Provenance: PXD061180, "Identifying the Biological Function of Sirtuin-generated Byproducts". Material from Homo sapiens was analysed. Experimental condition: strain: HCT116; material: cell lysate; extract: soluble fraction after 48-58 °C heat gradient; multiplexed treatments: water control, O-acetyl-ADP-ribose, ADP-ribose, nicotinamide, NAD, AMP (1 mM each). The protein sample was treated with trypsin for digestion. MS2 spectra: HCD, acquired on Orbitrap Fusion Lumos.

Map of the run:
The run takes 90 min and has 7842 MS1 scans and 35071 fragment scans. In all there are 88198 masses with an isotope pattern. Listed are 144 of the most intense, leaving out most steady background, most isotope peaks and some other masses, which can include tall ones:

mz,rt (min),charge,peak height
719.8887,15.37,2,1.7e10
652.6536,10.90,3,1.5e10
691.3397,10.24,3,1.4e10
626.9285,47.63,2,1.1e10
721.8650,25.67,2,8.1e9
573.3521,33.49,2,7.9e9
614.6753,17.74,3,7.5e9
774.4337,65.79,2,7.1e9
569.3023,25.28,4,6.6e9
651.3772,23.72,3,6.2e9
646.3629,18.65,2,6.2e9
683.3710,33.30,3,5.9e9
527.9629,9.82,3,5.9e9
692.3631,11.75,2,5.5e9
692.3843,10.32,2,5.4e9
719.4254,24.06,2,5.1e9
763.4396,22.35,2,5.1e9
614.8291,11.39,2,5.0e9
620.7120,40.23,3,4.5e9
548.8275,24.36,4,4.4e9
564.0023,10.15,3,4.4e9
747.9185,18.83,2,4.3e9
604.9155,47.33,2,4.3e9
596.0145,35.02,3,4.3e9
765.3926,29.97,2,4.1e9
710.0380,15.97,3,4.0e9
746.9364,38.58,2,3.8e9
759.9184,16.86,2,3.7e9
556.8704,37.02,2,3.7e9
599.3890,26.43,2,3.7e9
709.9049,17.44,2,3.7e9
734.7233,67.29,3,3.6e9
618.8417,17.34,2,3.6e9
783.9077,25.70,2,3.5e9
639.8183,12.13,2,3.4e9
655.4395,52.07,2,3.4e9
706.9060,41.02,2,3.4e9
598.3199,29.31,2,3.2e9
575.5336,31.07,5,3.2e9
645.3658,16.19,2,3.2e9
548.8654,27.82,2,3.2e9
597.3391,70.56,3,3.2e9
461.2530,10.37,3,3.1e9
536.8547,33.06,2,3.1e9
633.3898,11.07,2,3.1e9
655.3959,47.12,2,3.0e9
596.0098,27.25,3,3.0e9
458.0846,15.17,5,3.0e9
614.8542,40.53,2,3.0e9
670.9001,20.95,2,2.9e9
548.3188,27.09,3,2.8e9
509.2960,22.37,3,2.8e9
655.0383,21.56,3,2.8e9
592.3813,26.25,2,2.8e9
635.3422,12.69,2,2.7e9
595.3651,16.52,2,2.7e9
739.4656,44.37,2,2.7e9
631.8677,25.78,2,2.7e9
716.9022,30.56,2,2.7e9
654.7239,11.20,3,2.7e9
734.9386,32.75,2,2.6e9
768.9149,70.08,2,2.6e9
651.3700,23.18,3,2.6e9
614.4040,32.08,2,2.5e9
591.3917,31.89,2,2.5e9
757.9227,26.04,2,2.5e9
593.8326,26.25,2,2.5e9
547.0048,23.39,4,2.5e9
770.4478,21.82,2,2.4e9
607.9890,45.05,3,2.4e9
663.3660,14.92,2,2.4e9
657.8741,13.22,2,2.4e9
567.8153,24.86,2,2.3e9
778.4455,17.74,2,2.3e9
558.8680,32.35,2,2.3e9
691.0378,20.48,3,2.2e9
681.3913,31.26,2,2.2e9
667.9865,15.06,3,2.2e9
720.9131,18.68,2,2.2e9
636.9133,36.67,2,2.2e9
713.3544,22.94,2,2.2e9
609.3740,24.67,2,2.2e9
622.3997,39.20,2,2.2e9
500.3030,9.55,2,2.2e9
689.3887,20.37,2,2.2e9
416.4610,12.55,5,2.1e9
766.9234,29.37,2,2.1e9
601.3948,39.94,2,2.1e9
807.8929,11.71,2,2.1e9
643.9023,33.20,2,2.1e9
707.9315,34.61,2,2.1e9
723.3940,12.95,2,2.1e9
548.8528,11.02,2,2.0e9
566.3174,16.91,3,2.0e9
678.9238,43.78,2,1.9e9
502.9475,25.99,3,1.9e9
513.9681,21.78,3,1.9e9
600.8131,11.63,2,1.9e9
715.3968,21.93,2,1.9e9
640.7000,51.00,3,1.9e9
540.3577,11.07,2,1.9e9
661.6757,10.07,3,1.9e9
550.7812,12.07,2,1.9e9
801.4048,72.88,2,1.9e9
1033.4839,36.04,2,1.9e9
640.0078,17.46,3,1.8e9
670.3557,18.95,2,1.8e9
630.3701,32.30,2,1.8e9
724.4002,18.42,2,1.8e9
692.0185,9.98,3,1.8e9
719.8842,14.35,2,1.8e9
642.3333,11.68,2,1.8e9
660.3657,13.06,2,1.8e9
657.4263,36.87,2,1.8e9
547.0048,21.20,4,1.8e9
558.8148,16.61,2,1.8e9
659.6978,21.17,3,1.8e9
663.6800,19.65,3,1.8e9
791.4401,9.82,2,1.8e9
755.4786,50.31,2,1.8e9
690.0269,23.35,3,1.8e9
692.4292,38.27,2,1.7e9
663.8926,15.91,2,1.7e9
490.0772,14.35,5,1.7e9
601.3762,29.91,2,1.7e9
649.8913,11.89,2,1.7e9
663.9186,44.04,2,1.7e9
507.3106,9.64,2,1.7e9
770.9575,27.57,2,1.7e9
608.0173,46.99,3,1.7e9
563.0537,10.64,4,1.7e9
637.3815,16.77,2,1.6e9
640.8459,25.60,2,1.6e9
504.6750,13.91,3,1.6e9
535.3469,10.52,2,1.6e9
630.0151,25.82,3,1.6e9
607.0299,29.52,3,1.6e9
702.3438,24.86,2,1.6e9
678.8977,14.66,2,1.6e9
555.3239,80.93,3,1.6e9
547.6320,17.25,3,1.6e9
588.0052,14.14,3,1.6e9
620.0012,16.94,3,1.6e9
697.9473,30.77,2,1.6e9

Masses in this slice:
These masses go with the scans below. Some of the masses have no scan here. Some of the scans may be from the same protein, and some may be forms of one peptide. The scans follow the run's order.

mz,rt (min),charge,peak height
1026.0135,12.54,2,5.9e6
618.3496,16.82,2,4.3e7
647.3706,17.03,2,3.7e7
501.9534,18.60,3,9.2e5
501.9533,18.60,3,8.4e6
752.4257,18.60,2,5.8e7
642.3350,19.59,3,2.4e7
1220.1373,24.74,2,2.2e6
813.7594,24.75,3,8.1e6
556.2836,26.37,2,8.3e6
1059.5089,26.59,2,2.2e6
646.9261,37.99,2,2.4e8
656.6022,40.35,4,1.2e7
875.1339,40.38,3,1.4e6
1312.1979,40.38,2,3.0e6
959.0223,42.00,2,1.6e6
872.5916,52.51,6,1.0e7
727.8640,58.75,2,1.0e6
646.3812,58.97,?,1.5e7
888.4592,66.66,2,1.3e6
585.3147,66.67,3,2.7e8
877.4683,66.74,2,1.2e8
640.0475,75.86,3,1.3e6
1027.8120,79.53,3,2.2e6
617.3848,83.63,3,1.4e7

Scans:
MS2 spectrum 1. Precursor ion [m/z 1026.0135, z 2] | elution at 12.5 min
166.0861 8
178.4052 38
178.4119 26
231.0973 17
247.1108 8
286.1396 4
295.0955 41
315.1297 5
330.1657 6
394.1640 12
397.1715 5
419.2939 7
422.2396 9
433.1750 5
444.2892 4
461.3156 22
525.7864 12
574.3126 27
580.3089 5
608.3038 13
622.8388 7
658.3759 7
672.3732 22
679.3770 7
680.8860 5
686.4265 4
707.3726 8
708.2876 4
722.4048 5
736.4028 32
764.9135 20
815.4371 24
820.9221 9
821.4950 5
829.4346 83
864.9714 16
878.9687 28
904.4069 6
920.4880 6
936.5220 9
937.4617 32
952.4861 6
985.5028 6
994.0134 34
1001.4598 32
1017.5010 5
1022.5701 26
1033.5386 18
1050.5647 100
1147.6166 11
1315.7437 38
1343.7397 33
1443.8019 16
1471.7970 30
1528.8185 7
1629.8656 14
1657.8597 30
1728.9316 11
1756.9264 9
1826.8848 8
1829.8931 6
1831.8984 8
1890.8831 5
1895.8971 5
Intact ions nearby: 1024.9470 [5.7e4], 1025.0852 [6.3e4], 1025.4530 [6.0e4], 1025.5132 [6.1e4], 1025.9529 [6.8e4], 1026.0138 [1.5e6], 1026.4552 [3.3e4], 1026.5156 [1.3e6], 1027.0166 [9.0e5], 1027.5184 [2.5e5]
Identified fragments: none made
Peptide: unknown

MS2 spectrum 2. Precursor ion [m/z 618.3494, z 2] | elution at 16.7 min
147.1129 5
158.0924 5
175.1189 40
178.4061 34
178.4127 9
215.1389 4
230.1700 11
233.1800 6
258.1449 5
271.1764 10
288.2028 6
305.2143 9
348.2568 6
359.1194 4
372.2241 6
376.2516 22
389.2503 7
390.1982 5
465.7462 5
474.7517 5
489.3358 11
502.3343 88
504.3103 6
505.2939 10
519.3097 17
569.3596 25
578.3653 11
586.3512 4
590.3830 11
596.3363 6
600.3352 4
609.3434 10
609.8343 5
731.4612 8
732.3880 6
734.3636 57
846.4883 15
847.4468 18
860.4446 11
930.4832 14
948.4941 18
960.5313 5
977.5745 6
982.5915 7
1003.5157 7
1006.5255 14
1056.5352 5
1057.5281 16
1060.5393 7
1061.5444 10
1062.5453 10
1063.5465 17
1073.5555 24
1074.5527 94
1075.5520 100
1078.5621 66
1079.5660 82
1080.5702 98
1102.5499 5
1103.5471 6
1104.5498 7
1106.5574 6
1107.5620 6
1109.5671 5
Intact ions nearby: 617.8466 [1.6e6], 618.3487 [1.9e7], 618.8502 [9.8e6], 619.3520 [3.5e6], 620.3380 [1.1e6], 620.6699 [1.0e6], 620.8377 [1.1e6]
Identified fragments:
- y1, 175.1189
- y2, 288.2028
- y3, 389.2503
- y4, 502.3343
- y6, 732.3880
- y7, 860.4446
- b1, 376.2516
- b2, 504.3103
- b4, 734.3636
- b5, 847.4468
- b6, 948.4941
- y1-NH3, 158.0924
- y2-NH3, 271.1764
- y3-NH3, 372.2241
- y5-NH3, 600.3352
- b6-H2O, 930.4832
- a1, 348.2568
- parent-H2O(2+), 609.3434
- parent-NH3(2+), 609.8343
- QDD internal, 359.1194
- intact tag, 305.2143
Peptide: [+304.2071]-AQDDLTLR
How sure: secure, 99%
Protein: RelA-associated inhibitor (PPP1R13L, Q8WUF5)

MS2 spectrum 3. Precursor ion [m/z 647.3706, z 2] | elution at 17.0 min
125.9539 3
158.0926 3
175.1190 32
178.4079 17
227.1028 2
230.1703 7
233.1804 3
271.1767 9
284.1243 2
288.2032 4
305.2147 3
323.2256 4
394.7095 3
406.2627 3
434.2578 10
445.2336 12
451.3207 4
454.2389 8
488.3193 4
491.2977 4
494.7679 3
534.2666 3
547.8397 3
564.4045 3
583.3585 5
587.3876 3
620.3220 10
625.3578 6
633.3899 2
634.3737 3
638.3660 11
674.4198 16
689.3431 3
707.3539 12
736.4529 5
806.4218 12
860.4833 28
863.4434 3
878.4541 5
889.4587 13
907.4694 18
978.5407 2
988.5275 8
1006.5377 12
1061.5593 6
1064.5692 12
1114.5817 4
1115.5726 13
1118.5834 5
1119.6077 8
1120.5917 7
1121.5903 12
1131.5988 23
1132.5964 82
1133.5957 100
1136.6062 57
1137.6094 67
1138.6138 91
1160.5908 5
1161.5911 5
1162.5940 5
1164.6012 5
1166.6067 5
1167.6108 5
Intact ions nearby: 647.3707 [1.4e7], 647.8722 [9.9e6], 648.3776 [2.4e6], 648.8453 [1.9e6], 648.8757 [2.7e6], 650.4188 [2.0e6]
Identified fragments:
- y1, 175.1190
- y2, 288.2032
- y4, 488.3193
- y5, 587.3876
- y6, 674.4198
- y8, 860.4833
- b1, 434.2578
- b3, 620.3220
- b4, 707.3539
- b5, 806.4218
- b6, 907.4694
- b7, 1006.5377
- y1-NH3, 158.0926
- y2-NH3, 271.1767
- b4-H2O, 689.3431
- b6-H2O, 889.4587
- b7-H2O, 988.5275
- a1, 406.2627
- a7, 978.5407
- parent-H2O(2+), 638.3660
- intact tag, 305.2147
Peptide: [+304.2071]-EGESVTVLR
How sure: secure, 99%
Protein: RelA-associated inhibitor (PPP1R13L, Q8WUF5)

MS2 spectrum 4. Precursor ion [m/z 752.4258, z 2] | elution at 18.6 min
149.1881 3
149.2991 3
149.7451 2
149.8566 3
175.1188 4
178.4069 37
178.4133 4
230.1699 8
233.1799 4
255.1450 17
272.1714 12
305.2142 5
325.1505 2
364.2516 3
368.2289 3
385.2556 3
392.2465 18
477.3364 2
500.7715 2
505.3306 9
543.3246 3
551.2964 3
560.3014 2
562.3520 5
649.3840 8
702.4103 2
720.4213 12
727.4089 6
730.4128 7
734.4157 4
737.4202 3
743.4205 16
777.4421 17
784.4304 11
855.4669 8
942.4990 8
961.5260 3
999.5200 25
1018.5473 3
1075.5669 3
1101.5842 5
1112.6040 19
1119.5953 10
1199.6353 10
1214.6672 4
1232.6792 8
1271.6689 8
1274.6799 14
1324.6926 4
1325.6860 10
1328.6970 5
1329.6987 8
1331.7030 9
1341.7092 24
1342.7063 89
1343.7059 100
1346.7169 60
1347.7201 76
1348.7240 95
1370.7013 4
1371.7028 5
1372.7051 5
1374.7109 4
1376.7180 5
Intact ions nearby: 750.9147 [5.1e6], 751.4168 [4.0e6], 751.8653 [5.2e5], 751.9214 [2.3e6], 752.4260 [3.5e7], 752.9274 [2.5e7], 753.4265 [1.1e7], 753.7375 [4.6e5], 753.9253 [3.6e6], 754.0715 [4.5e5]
Identified fragments:
- y1, 175.1188
- y2, 272.1714
- y3, 385.2556
- y5, 543.3246
- y7, 727.4089
- y8, 784.4304
- y9, 855.4669
- y10, 942.4990
- y11, 999.5200
- y12, 1112.6040
- b1, 392.2465
- b2, 505.3306
- b3, 562.3520
- b4, 649.3840
- b5, 720.4213
- b6, 777.4421
- b8, 961.5260
- b9, 1018.5473
- b10, 1119.5953
- b11, 1232.6792
- y2-NH3, 255.1450
- y3-NH3, 368.2289
- b5-H2O, 702.4103
- b10-H2O, 1101.5842
- b11-H2O, 1214.6672
- a1, 364.2516
- a2, 477.3364
- parent-H2O(2+), 743.4205
- intact tag, 305.2142
Peptide: [+304.2071]-SLGSAGPSGTLPR
How sure: secure, 99%
Protein: RelA-associated inhibitor (PPP1R13L, Q8WUF5)

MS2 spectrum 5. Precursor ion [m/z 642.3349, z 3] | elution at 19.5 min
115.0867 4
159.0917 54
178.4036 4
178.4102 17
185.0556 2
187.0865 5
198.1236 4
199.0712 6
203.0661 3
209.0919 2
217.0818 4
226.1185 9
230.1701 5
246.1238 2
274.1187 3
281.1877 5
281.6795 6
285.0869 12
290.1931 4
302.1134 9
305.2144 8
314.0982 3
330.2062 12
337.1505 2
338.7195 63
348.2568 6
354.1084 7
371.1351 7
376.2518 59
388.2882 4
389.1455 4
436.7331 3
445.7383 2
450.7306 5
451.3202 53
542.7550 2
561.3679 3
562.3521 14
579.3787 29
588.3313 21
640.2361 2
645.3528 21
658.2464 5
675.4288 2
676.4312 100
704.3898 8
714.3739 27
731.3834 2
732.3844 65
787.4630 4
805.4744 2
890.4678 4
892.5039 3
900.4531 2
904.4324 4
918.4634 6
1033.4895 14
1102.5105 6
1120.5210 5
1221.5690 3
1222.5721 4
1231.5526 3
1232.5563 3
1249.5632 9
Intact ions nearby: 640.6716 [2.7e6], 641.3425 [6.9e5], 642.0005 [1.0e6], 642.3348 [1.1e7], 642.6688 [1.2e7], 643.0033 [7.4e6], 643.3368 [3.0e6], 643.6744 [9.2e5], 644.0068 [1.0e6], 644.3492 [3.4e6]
Identified fragments:
- y1, 451.3202
- y2, 579.3787
- y2(2+), 290.1931
- y3, 676.4312
- y3(2+), 338.7195
- y4, 805.4744
- y5, 892.5039
- b1, 376.2518
- b3, 588.3313
- b4, 645.3528
- b5, 732.3844
- b6, 918.4634
- b7, 1033.4895
- b8, 1120.5210
- b9, 1249.5632
- y2-H2O, 561.3679
- y2-NH3, 562.3521
- y2-NH3(2+), 281.6795
- y3-NH3(2+), 330.2062
- y4-H2O, 787.4630
- b5-H2O, 714.3739
- b6-H2O, 900.4531
- b8-H2O, 1102.5105
- b9-H2O, 1231.5526
- a1, 348.2568
- a5, 704.3898
- a6, 890.4678
- a9, 1221.5690
- DS-H2O internal, 185.0556
- PQ-CO internal, 198.1236
- SE-H2O internal, 199.0712
- DS internal, 203.0661
- SE internal, 217.0818
- PQ internal, 226.1185
- SW-CO internal, 246.1238
- SW internal, 274.1187
- WD internal, 302.1134
- SWD-H2O internal, 371.1351
- SWD internal, 389.1455
- PDGSWD internal, 658.2464
- imm(W), 159.0917
- intact tag, 305.2144
- a9 13C, 1222.5721
- b9-H2O 13C, 1232.5563
Peptide: [+304.2071]-APDGSWDSEPQK[+304.2071]
How sure: secure, 99%
Protein: Rho guanine nucleotide exchange factor 10 (ARHGEF10, O15013)

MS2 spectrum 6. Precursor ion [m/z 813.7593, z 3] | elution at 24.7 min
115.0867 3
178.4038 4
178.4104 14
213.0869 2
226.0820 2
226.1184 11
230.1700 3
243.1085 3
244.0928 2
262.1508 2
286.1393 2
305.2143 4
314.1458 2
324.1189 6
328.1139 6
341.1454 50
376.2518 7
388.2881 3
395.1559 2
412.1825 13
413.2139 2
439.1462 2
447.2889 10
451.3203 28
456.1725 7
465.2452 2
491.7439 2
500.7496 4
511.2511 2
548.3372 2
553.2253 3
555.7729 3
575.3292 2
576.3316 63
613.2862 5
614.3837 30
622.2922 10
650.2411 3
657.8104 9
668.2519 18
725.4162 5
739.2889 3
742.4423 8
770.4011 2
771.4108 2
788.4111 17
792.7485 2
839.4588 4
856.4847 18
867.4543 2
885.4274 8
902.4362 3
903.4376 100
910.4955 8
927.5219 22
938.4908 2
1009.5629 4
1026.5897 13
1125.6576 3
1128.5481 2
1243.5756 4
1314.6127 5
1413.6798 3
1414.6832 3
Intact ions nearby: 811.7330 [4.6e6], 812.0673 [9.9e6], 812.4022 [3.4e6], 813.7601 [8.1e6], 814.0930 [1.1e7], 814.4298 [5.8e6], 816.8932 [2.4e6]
Identified fragments:
- y1, 451.3203
- y2, 614.3837
- y3, 742.4423
- y4, 856.4847
- y5, 927.5219
- y6, 1026.5897
- y7, 1125.6576
- b1, 376.2518
- b2, 447.2889
- b3, 576.3316
- b5, 788.4111
- b6, 903.4376
- b8, 1128.5481
- b9, 1243.5756
- b10, 1314.6127
- b11, 1413.6798
- y3-NH3, 725.4162
- y4-NH3, 839.4588
- y5-NH3, 910.4955
- y6-NH3, 1009.5629
- b5-H2O, 770.4011
- b6-H2O, 885.4274
- a3, 548.3372
- PD internal, 213.0869
- PQ internal, 226.1184
- NQ internal, 243.1085
- QD internal, 244.0928
- DAV internal, 286.1393
- ANQ internal, 314.1458
- PDD internal, 328.1139
- DPQ internal, 341.1454
- PQDA internal, 412.1825
- VANQ internal, 413.2139
- DDPQ internal, 456.1725
- PQDAV internal, 511.2511
- PDDPQ internal, 553.2253
- PDDPQD internal, 668.2519
- intact tag, 305.2143
- b11 13C, 1414.6832
Peptide: [+304.2071]-AAEPDDPQDAVVANQYK[+304.2071]
How sure: secure, 99%
Protein: Ubiquitin-conjugating enzyme E2 K (UBE2K, P61086)

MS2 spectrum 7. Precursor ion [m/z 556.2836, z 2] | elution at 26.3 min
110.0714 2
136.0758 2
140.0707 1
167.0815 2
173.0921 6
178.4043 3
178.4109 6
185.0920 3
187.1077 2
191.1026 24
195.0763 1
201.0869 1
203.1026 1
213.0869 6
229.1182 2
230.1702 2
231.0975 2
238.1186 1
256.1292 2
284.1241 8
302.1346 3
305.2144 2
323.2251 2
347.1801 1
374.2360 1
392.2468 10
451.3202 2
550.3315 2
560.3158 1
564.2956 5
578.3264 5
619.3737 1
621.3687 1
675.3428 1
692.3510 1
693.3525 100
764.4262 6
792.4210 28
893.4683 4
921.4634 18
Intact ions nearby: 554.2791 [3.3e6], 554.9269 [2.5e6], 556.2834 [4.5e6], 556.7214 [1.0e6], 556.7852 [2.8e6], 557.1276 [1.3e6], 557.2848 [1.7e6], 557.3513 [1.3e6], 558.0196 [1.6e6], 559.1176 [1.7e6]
Identified fragments:
- y2, 191.1026
- b1, 392.2468
- b2, 578.3264
- b3, 693.3525
- b4, 792.4210
- b5, 921.4634
- y2-H2O, 173.0921
- y3-H2O, 302.1346
- b2-H2O, 560.3158
- b3-H2O, 675.3428
- a2, 550.3315
- a4, 764.4262
- a5, 893.4683
- ET-CO internal, 203.1026
- ET-H2O internal, 213.0869
- VE internal, 229.1182
- ET internal, 231.0975
- intact tag, 305.2144
Peptide: [+304.2071]-SWDVETA
How sure: secure, 98%
Protein: Ubiquitin-conjugating enzyme E2 K (UBE2K, P61086)

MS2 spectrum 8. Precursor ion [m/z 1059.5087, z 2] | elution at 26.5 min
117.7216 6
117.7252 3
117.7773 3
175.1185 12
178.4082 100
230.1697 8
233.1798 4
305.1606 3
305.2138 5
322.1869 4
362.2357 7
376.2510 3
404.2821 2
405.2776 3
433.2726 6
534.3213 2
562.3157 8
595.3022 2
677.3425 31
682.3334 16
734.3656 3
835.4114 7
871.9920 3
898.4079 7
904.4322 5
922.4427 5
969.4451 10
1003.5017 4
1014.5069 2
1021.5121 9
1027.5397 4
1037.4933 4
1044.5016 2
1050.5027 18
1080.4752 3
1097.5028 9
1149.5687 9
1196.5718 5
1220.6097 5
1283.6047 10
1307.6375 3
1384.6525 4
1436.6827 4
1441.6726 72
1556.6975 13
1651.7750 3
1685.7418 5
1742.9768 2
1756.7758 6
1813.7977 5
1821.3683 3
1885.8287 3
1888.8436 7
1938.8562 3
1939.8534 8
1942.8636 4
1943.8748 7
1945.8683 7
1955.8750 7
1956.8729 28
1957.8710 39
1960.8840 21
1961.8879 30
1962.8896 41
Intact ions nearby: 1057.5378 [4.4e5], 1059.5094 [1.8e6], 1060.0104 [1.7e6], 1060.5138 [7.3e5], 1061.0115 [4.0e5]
Identified fragments:
- y1, 175.1185
- y2, 322.1869
- y4, 595.3022
- y5, 682.3334
- y7, 898.4079
- y8, 969.4451
- y9, 1097.5028
- y10, 1196.5718
- y11, 1283.6047
- y12, 1384.6525
- y13, 1441.6726
- y14, 1556.6975
- y15, 1685.7418
- y16, 1756.7758
- b1, 362.2357
- b2, 433.2726
- b3, 562.3157
- b4, 677.3425
- b5, 734.3656
- b6, 835.4114
- b7, 922.4427
- b8, 1021.5121
- b9, 1149.5687
- b10, 1220.6097
- b11, 1307.6375
- b12, 1436.6827
- y2-NH3, 305.1606
- y9-NH3, 1080.4752
- b7-H2O, 904.4322
- b8-H2O, 1003.5017
- a2, 405.2776
- a3, 534.3213
- parent-H2O(2+), 1050.5027
- intact tag, 305.2138
Peptide: [+304.2071]-GAEDGTSVQASESC[+57.0215]LFR
How sure: secure, 99%
Protein: NPC intracellular cholesterol transporter 1 (NPC1, O15118)

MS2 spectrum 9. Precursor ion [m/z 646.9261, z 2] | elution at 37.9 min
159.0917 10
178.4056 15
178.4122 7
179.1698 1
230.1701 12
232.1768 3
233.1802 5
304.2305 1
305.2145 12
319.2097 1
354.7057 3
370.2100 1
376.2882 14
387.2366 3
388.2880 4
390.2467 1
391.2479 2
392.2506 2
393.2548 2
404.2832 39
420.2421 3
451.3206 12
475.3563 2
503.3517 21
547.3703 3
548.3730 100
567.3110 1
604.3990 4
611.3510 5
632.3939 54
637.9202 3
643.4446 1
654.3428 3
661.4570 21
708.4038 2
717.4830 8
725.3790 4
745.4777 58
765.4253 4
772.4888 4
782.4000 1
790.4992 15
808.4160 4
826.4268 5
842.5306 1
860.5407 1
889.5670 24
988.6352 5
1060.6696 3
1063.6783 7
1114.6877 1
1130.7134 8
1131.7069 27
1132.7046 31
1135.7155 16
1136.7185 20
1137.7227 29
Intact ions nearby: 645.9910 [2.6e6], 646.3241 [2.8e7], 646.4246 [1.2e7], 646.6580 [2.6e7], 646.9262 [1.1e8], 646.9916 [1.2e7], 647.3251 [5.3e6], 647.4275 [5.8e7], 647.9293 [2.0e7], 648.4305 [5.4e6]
Identified fragments: none made
Peptide: unknown

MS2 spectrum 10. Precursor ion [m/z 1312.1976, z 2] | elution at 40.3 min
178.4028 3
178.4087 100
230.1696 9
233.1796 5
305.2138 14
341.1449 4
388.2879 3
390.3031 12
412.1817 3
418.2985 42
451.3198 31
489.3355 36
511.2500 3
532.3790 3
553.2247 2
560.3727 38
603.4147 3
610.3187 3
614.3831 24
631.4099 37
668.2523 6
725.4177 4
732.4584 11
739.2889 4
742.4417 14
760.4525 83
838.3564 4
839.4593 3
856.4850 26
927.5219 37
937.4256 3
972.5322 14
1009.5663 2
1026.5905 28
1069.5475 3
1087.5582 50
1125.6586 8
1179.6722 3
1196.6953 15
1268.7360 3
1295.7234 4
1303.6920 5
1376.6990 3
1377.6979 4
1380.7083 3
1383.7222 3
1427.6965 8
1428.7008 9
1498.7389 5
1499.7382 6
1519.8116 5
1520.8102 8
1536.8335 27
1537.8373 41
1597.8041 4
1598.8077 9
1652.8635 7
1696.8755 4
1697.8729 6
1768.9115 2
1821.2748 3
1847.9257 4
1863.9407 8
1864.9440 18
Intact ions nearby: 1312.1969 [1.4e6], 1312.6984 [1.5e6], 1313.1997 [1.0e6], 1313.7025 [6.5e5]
Relative to scan 6, the neutral mass is about 184.12 Da heavier. The peaks in common include that scan's y1, y2, y3, y4, y5, y6 and y7. Shifted by that mass: that scan's b1 to 560.3727 (b3 here), b2 to 631.4099 (b4 here), b3 to 760.4525 (b5 here), b5 to 972.5322 (b7 here), b6 to 1087.5582 (b8 here).
Identified fragments:
- y1, 451.3198
- y2, 614.3831
- y3, 742.4417
- y4, 856.4850
- y5, 927.5219
- y6, 1026.5905
- y7, 1125.6586
- y8, 1196.6953
- y11, 1536.8335
- y14, 1863.9407
- b1, 418.2985
- b2, 489.3355
- b3, 560.3727
- b4, 631.4099
- b5, 760.4525
- b7, 972.5322
- b8, 1087.5582
- b11, 1427.6965
- b12, 1498.7389
- b13, 1597.8041
- b14, 1696.8755
- y3-NH3, 725.4177
- y4-NH3, 839.4593
- y6-NH3, 1009.5663
- y8-NH3, 1179.6722
- y11-NH3, 1519.8116
- b8-H2O, 1069.5475
- a1, 390.3031
- a3, 532.3790
- a4, 603.4147
- a5, 732.4584
- parent-NH3(2+), 1303.6920
- DPQ internal, 341.1449
- PQDA internal, 412.1817
- PQDAV internal, 511.2500
- PDDPQ internal, 553.2247
- PQDAVV internal, 610.3187
- PDDPQD internal, 668.2523
- intact tag, 305.2138
- b11 13C, 1428.7008
- b12 13C, 1499.7382
- y11-NH3 13C, 1520.8102
- y11 13C, 1537.8373
- b14 13C, 1697.8729
Peptide: [+304.2071]-LAAAEPDDPQDAVVANQYK[+304.2071]
How sure: secure, 99%
Protein: Ubiquitin-conjugating enzyme E2 K (UBE2K, P61086)

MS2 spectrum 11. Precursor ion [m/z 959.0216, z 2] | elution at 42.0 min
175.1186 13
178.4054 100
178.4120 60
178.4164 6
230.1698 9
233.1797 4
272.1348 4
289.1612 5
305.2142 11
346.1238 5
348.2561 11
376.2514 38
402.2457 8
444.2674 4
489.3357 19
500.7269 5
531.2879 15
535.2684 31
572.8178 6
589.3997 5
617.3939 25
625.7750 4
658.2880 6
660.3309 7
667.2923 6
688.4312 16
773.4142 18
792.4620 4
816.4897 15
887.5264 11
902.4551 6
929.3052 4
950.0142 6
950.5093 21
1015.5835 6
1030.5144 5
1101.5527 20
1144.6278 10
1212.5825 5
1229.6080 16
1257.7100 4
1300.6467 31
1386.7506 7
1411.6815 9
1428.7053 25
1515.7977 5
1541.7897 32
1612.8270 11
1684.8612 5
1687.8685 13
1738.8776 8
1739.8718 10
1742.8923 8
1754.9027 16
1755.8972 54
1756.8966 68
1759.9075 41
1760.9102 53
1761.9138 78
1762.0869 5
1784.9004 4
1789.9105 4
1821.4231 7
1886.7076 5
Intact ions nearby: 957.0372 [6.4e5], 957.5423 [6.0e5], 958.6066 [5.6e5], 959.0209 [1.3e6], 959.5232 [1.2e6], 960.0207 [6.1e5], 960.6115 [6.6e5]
Identified fragments:
- y1, 175.1186
- y2, 289.1612
- y3, 402.2457
- y4, 531.2879
- y5, 660.3309
- y6, 773.4142
- y7, 902.4551
- y8, 1030.5144
- y9, 1101.5527
- y10, 1229.6080
- y11, 1300.6467
- y12, 1428.7053
- y13, 1541.7897
- b1, 376.2514
- b2, 489.3357
- b3, 617.3939
- b4, 688.4312
- b5, 816.4897
- b6, 887.5264
- b7, 1015.5835
- b8, 1144.6278
- b9, 1257.7100
- b10, 1386.7506
- b11, 1515.7977
- y2-NH3, 272.1348
- y10-NH3, 1212.5825
- y12-NH3, 1411.6815
- a1, 348.2561
- a3, 589.3997
- parent-H2O(2+), 950.0142
- parent-NH3(2+), 950.5093
- intact tag, 305.2142
Peptide: [+304.2071]-ALQAQAQELEELNR
How sure: secure, 99%
Protein: Ras association domain-containing protein 7 (RASSF7, Q02833)

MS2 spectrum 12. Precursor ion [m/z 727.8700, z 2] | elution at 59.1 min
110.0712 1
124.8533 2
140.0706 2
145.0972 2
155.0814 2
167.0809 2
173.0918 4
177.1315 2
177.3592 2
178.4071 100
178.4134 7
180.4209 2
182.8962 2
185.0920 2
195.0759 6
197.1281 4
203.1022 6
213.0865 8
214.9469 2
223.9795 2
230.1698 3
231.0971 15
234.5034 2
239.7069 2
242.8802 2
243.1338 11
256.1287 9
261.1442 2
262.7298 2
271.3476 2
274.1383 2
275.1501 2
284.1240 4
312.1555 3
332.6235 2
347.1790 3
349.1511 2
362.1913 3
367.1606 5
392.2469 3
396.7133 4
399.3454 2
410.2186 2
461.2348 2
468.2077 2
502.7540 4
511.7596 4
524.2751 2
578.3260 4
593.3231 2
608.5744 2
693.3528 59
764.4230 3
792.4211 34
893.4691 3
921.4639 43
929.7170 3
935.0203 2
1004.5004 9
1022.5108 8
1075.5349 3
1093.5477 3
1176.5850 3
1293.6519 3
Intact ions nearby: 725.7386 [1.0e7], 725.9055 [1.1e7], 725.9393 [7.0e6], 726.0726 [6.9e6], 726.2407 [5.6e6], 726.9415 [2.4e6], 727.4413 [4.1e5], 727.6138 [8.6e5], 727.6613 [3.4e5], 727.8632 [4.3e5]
Relative to scan 7, the neutral mass is about 343.17 Da heavier. Recurring here: that scan's b1, b2, b3, b4 and b5.
Identified fragments:
- y2, 261.1442
- y3, 362.1913
- b1, 392.2469
- b2, 578.3260
- b3, 693.3528
- b4, 792.4211
- b5, 921.4639
- b6, 1022.5108
- b7, 1093.5477
- y2-H2O, 243.1338
- b6-H2O, 1004.5004
- b7-H2O, 1075.5349
- b8-H2O, 1176.5850
- a4, 764.4230
- a5, 893.4691
- TA-CO internal, 145.0972
- TA-H2O internal, 155.0814
- TA internal, 173.0918
- ET-CO internal, 203.1022
- ET-H2O internal, 213.0865
- ET internal, 231.0971
- TAT-H2O internal, 256.1287
- TAT internal, 274.1383
Peptide: [+304.2071]-SWDVETATEL
How sure: secure, 99%
Protein: Ubiquitin-conjugating enzyme E2 K (UBE2K, P61086)

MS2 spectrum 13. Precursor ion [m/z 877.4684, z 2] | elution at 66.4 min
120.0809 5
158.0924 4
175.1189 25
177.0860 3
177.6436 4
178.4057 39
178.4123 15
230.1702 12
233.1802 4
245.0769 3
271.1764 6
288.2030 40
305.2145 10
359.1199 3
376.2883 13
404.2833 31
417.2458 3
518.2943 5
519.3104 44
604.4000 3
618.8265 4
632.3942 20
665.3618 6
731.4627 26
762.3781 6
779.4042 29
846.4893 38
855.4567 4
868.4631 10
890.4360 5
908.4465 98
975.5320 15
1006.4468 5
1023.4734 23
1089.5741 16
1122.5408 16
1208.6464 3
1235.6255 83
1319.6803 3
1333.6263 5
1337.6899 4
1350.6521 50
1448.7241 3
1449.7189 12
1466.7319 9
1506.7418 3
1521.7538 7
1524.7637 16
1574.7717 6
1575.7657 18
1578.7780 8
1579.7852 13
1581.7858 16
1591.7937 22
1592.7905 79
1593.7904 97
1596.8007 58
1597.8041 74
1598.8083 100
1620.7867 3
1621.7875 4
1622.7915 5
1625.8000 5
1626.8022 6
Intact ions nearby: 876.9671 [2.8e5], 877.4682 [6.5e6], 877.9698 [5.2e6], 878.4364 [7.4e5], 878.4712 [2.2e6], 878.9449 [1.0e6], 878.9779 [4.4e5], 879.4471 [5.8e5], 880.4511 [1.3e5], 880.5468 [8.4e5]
Identified fragments:
- y1, 175.1189
- y2, 288.2030
- y3, 417.2458
- y4, 518.2943
- y5, 665.3618
- y6, 779.4042
- y7, 908.4465
- y8, 1023.4734
- y9, 1122.5408
- y10, 1235.6255
- y11, 1350.6521
- b1, 404.2833
- b2, 519.3104
- b3, 632.3942
- b4, 731.4627
- b5, 846.4893
- b6, 975.5320
- b7, 1089.5741
- b9, 1337.6899
- b10, 1466.7319
- y1-NH3, 158.0924
- y2-NH3, 271.1764
- y6-NH3, 762.3781
- y7-H2O, 890.4360
- y8-NH3, 1006.4468
- y11-NH3, 1333.6263
- b9-H2O, 1319.6803
- b10-H2O, 1448.7241
- b10-NH3, 1449.7189
- a1, 376.2883
- a3, 604.4000
- parent-H2O(2+), 868.4631
- DE internal, 245.0769
- DEN internal, 359.1199
- imm(F), 120.0809
- intact tag, 305.2145
Peptide: [+304.2071]-VDLVDENFTELR
How sure: secure, 99%
Protein: Ubiquitin-conjugating enzyme E2 K (UBE2K, P61086)

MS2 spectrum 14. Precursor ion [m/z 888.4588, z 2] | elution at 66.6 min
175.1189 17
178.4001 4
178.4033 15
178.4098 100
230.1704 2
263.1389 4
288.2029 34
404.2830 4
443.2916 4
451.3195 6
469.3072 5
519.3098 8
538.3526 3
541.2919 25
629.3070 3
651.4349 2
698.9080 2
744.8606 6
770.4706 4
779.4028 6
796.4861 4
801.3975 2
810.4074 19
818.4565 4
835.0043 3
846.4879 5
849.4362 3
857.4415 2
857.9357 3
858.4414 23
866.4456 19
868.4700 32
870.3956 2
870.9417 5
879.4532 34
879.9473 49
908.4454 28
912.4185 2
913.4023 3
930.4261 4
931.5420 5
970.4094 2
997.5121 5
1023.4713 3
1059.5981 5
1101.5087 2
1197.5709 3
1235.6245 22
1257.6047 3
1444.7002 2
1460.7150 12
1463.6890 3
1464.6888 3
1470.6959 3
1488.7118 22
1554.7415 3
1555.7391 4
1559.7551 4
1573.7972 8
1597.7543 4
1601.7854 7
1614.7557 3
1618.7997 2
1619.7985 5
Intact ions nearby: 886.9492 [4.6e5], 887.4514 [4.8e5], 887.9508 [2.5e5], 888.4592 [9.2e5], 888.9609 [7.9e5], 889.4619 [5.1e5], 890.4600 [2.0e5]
Relative to scan 13, this peptide measures about 21.98 Da heavier. Recurring here: scan 13's b1, y1, y2, y6, y7, y8 and y10. Moved by the same mass: scan 13's b2 to 541.2919, b5 to 868.4700, b6 to 997.5121, b10 to 1488.7118.
Identified fragments:
- y1, 175.1189
- y2, 288.2029
- y6, 779.4028
- y7, 908.4454
- y8, 1023.4713
- y10, 1235.6245
- b1, 404.2830
- b2, 541.2919
- b5, 868.4700
- b6, 997.5121
- b10, 1488.7118
- b11, 1601.7854
- b10-H2O, 1470.6959
- a10, 1460.7150
- a11, 1573.7972
- parent-H2O(2+), 879.4532
- parent-NH3(2+), 879.9473
Peptide: [+304.2071]-VDLVDENFTELR + a sodium ion in place of a proton (+21.982 Da) (site open)
How sure: probable, 90%
Protein: Ubiquitin-conjugating enzyme E2 K (UBE2K, P61086)

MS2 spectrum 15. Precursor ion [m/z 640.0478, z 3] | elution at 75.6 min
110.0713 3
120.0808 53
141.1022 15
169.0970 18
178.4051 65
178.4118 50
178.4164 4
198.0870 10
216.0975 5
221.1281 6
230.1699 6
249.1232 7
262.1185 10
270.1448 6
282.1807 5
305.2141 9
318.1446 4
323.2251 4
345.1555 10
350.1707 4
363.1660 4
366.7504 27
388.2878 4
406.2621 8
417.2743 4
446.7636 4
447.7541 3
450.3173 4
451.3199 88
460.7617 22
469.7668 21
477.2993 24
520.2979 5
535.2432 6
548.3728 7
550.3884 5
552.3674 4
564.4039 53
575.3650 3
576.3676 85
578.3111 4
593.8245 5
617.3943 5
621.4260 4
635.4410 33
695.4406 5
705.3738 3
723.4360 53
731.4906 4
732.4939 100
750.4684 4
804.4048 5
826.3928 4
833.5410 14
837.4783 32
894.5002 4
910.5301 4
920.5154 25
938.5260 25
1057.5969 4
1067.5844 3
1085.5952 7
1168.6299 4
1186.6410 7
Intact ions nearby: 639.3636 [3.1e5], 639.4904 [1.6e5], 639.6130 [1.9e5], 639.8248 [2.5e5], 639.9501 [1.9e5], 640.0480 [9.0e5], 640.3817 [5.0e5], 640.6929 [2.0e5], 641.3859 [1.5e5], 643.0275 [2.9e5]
Identified fragments:
- y1, 451.3199
- y2, 564.4039
- y3, 635.4410
- y4, 732.4939
- y4(2+), 366.7504
- y5, 833.5410
- y5(2+), 417.2743
- b1, 406.2621
- b2, 477.2993
- b3, 576.3676
- b4, 723.4360
- b5, 837.4783
- b6, 938.5260
- b7, 1085.5952
- b8, 1186.6410
- b6-H2O, 920.5154
- b7-H2O, 1067.5844
- b8-H2O, 1168.6299
- a3, 548.3728
- a4, 695.4406
- a6, 910.5301
- a7, 1057.5969
- PA-CO internal, 141.1022
- PA internal, 169.0970
- NT-H2O internal, 198.0870
- NT internal, 216.0975
- TF-CO internal, 221.1281
- TF internal, 249.1232
- FN internal, 262.1185
- TPA internal, 270.1448
- PAI internal, 282.1807
- FNT-H2O internal, 345.1555
- TFT internal, 350.1707
- FNT internal, 363.1660
- imm(F), 120.0808
- intact tag, 305.2141
Peptide: [+304.2071]-TAVFNTFTPAIK[+304.2071]
How sure: secure, 99%
Protein: Rho guanine nucleotide exchange factor 10 (ARHGEF10, O15013)

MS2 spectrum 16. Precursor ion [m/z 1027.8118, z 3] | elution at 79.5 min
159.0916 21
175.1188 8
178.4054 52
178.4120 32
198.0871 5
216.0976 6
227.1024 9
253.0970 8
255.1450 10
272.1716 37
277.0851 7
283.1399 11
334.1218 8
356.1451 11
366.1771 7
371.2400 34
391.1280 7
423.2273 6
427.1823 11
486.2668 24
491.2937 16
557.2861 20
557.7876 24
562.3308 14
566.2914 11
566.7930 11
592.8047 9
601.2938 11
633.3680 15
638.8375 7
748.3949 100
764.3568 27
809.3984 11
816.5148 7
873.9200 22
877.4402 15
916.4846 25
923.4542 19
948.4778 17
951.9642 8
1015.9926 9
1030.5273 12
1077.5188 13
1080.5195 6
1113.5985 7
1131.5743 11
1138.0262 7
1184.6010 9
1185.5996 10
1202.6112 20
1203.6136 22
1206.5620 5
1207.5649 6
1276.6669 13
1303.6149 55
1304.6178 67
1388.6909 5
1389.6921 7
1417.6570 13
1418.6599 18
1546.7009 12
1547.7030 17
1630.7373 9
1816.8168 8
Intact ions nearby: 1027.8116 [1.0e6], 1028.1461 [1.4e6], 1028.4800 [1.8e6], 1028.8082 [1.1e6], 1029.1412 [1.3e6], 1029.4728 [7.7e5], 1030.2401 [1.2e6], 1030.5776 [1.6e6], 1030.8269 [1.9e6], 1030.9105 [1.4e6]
Identified fragments:
- y1, 175.1188
- y2, 272.1716
- y3, 371.2400
- y4, 486.2668
- y5, 601.2938
- y6, 764.3568
- y7, 877.4402
- y8, 948.4778
- y9, 1077.5188
- y10, 1206.5620
- y11, 1303.6149
- y12, 1417.6570
- y13, 1546.7009
- b1, 491.2937
- b2, 562.3308
- b3, 633.3680
- b4, 748.3949
- b6, 916.4846
- b7, 1030.5273
- b8, 1131.5743
- b9, 1202.6112
- b10, 1388.6909
- y2-NH3, 255.1450
- b9-H2O, 1184.6010
- NT-H2O internal, 198.0871
- NT internal, 216.0976
- PE internal, 227.1024
- M[+15.9949]E internal, 277.0851
- PAN internal, 283.1399
- WM[+15.9949] internal, 334.1218
- PEE internal, 356.1451
- M[+15.9949]EN internal, 391.1280
- PEEA internal, 427.1823
- imm(W), 159.0916
- b9-H2O 13C, 1185.5996
- b9 13C, 1203.6136
- y10 13C, 1207.5649
- y11 13C, 1304.6178
- b10 13C, 1389.6921
- y12 13C, 1418.6599
- y13 13C, 1547.7030
Peptide: [+304.2071]-WAADPANTAWM[+15.9949]ENPEEAIYDDVPR
How sure: secure, 99%
Protein: Rho guanine nucleotide exchange factor 10 (ARHGEF10, O15013)

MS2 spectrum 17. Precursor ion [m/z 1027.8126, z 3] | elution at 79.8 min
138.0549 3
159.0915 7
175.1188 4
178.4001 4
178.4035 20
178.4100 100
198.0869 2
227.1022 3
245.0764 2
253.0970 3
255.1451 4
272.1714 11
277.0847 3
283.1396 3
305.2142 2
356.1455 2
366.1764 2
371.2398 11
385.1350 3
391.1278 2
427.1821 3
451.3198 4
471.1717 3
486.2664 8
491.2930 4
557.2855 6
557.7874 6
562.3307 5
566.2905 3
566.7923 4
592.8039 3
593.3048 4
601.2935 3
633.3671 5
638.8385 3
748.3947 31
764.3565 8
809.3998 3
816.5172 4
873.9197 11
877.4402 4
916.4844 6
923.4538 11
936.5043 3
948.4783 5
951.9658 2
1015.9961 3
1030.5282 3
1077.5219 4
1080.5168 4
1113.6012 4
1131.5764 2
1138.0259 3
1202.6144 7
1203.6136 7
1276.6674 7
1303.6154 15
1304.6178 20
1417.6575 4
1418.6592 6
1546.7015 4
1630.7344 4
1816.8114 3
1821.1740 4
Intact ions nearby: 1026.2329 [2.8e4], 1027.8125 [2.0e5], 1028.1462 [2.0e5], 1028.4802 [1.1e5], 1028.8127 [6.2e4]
The same precursor as scan 16 and at about the same time. Shared peaks include scan 16's y5, y6, y7, y8, y9, y11, y12 and y13.
Identified fragments:
- y1, 175.1188
- y2, 272.1714
- y3, 371.2398
- y4, 486.2664
- y5, 601.2935
- y6, 764.3565
- y7, 877.4402
- y8, 948.4783
- y9, 1077.5219
- y11, 1303.6154
- y12, 1417.6575
- y13, 1546.7015
- b1, 491.2930
- b2, 562.3307
- b3, 633.3671
- b4, 748.3947
- b6, 916.4844
- b7, 1030.5282
- b8, 1131.5764
- b9, 1202.6144
- y2-NH3, 255.1451
- PAN internal, 283.1396
- PEE internal, 356.1455
- M[+15.9949]EN internal, 391.1278
- PEEA internal, 427.1821
- imm(W), 159.0915
- intact tag, 305.2142
- b9 13C, 1203.6136
- y11 13C, 1304.6178
- y12 13C, 1418.6592
Peptide: [+304.2071]-WAADPANTAWM[+15.9949]ENPEEAIYDDVPR
How sure: secure, 99%
Protein: Rho guanine nucleotide exchange factor 10 (ARHGEF10, O15013)

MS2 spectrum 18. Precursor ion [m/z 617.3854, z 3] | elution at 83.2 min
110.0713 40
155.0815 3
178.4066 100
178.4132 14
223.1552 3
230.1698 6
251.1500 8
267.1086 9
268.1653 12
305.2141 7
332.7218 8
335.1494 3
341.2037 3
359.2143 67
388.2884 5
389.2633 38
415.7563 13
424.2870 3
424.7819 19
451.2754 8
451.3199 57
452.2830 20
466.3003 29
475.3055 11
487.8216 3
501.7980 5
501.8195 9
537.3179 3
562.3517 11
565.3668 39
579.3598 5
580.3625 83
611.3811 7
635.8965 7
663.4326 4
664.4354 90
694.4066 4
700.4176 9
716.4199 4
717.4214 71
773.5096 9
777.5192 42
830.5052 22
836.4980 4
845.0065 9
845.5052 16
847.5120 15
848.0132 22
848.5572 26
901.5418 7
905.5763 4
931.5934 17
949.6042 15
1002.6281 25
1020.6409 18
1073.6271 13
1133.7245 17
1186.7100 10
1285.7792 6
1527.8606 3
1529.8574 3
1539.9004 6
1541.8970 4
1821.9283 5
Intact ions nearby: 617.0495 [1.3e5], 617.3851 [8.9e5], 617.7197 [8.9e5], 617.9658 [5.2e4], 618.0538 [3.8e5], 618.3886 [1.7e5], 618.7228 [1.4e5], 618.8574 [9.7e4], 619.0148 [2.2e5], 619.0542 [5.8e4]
Identified fragments:
- y1, 451.3199
- y2, 580.3625
- y3, 717.4214
- y3(2+), 359.2143
- y4, 830.5052
- y4(2+), 415.7563
- y5, 901.5418
- y5(2+), 451.2754
- y6(2+), 501.7980
- y7, 1073.6271
- y7(2+), 537.3179
- y8, 1186.7100
- y9, 1285.7792
- b1, 452.2830
- b2, 565.3668
- b3, 664.4354
- b4, 777.5192
- b5, 848.5572
- b6, 949.6042
- b7, 1020.6409
- b8, 1133.7245
- b9(2+), 635.8965
- b10(2+), 700.4176
- y2-H2O, 562.3517
- b6-H2O, 931.5934
- b7-H2O, 1002.6281
- a1, 424.2870
- parent-H2O(3+), 611.3811
- LH-CO internal, 223.1552
- LH internal, 251.1500
- HE internal, 267.1086
- imm(H), 110.0713
- intact tag, 305.2141
Peptide: [+304.2071]-FIVLATALHEK[+304.2071]
How sure: secure, 99%
Protein: Rho guanine nucleotide exchange factor 10 (ARHGEF10, O15013)

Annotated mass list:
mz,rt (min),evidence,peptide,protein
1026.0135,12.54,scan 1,unknown,-
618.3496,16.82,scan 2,[+304.2071]-AQDDLTLR,PPP1R13L
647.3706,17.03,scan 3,[+304.2071]-EGESVTVLR,PPP1R13L
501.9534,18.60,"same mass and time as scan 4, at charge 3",[+304.2071]-SLGSAGPSGTLPR,PPP1R13L
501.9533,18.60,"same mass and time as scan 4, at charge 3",[+304.2071]-SLGSAGPSGTLPR,PPP1R13L
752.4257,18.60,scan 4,[+304.2071]-SLGSAGPSGTLPR,PPP1R13L
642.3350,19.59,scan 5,[+304.2071]-APDGSWDSEPQK[+304.2071],ARHGEF10
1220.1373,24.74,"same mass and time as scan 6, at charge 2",[+304.2071]-AAEPDDPQDAVVANQYK[+304.2071],UBE2K
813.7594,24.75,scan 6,[+304.2071]-AAEPDDPQDAVVANQYK[+304.2071],UBE2K
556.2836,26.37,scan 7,[+304.2071]-SWDVETA,UBE2K
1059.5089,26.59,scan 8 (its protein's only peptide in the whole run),[+304.2071]-GAEDGTSVQASESC[+57.0215]LFR,NPC1 (rests on one peptide)
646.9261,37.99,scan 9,unknown,-
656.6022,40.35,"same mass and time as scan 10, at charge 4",[+304.2071]-LAAAEPDDPQDAVVANQYK[+304.2071],UBE2K
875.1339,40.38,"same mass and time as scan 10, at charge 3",[+304.2071]-LAAAEPDDPQDAVVANQYK[+304.2071],UBE2K
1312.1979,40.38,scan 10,[+304.2071]-LAAAEPDDPQDAVVANQYK[+304.2071],UBE2K
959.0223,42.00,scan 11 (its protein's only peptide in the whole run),[+304.2071]-ALQAQAQELEELNR,RASSF7 (rests on one peptide)
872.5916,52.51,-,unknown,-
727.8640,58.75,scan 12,[+304.2071]-SWDVETATEL,UBE2K
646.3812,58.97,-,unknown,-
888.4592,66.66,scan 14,[+304.2071]-VDLVDENFTELR + a sodium ion in place of a proton (+21.982 Da) (site open),UBE2K
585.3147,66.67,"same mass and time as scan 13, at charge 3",[+304.2071]-VDLVDENFTELR,UBE2K
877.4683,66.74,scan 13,[+304.2071]-VDLVDENFTELR,UBE2K
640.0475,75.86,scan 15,[+304.2071]-TAVFNTFTPAIK[+304.2071],ARHGEF10
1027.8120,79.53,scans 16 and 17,[+304.2071]-WAADPANTAWM[+15.9949]ENPEEAIYDDVPR,ARHGEF10
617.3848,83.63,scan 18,[+304.2071]-FIVLATALHEK[+304.2071],ARHGEF10

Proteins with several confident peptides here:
- Scans 2, 3 and 4: 3 peptides of RelA-associated inhibitor (PPP1R13L, Q8WUF5). These scans cover residues 236-243, 332-344 and 781-789 of its 828 residues.
- Scans 5, 15, 16, 17 and 18: 4 peptides of Rho guanine nucleotide exchange factor 10 (ARHGEF10, O15013). These scans cover residues 221-244, 829-840, 1050-1061 and 1214-1224 of its 1369 residues.
- Scans 6, 7, 10, 12, 13 and 14: 5 peptides of Ubiquitin-conjugating enzyme E2 K (UBE2K, P61086). These scans cover residues 29-40, 117-135 and 187-196 of its 200 residues.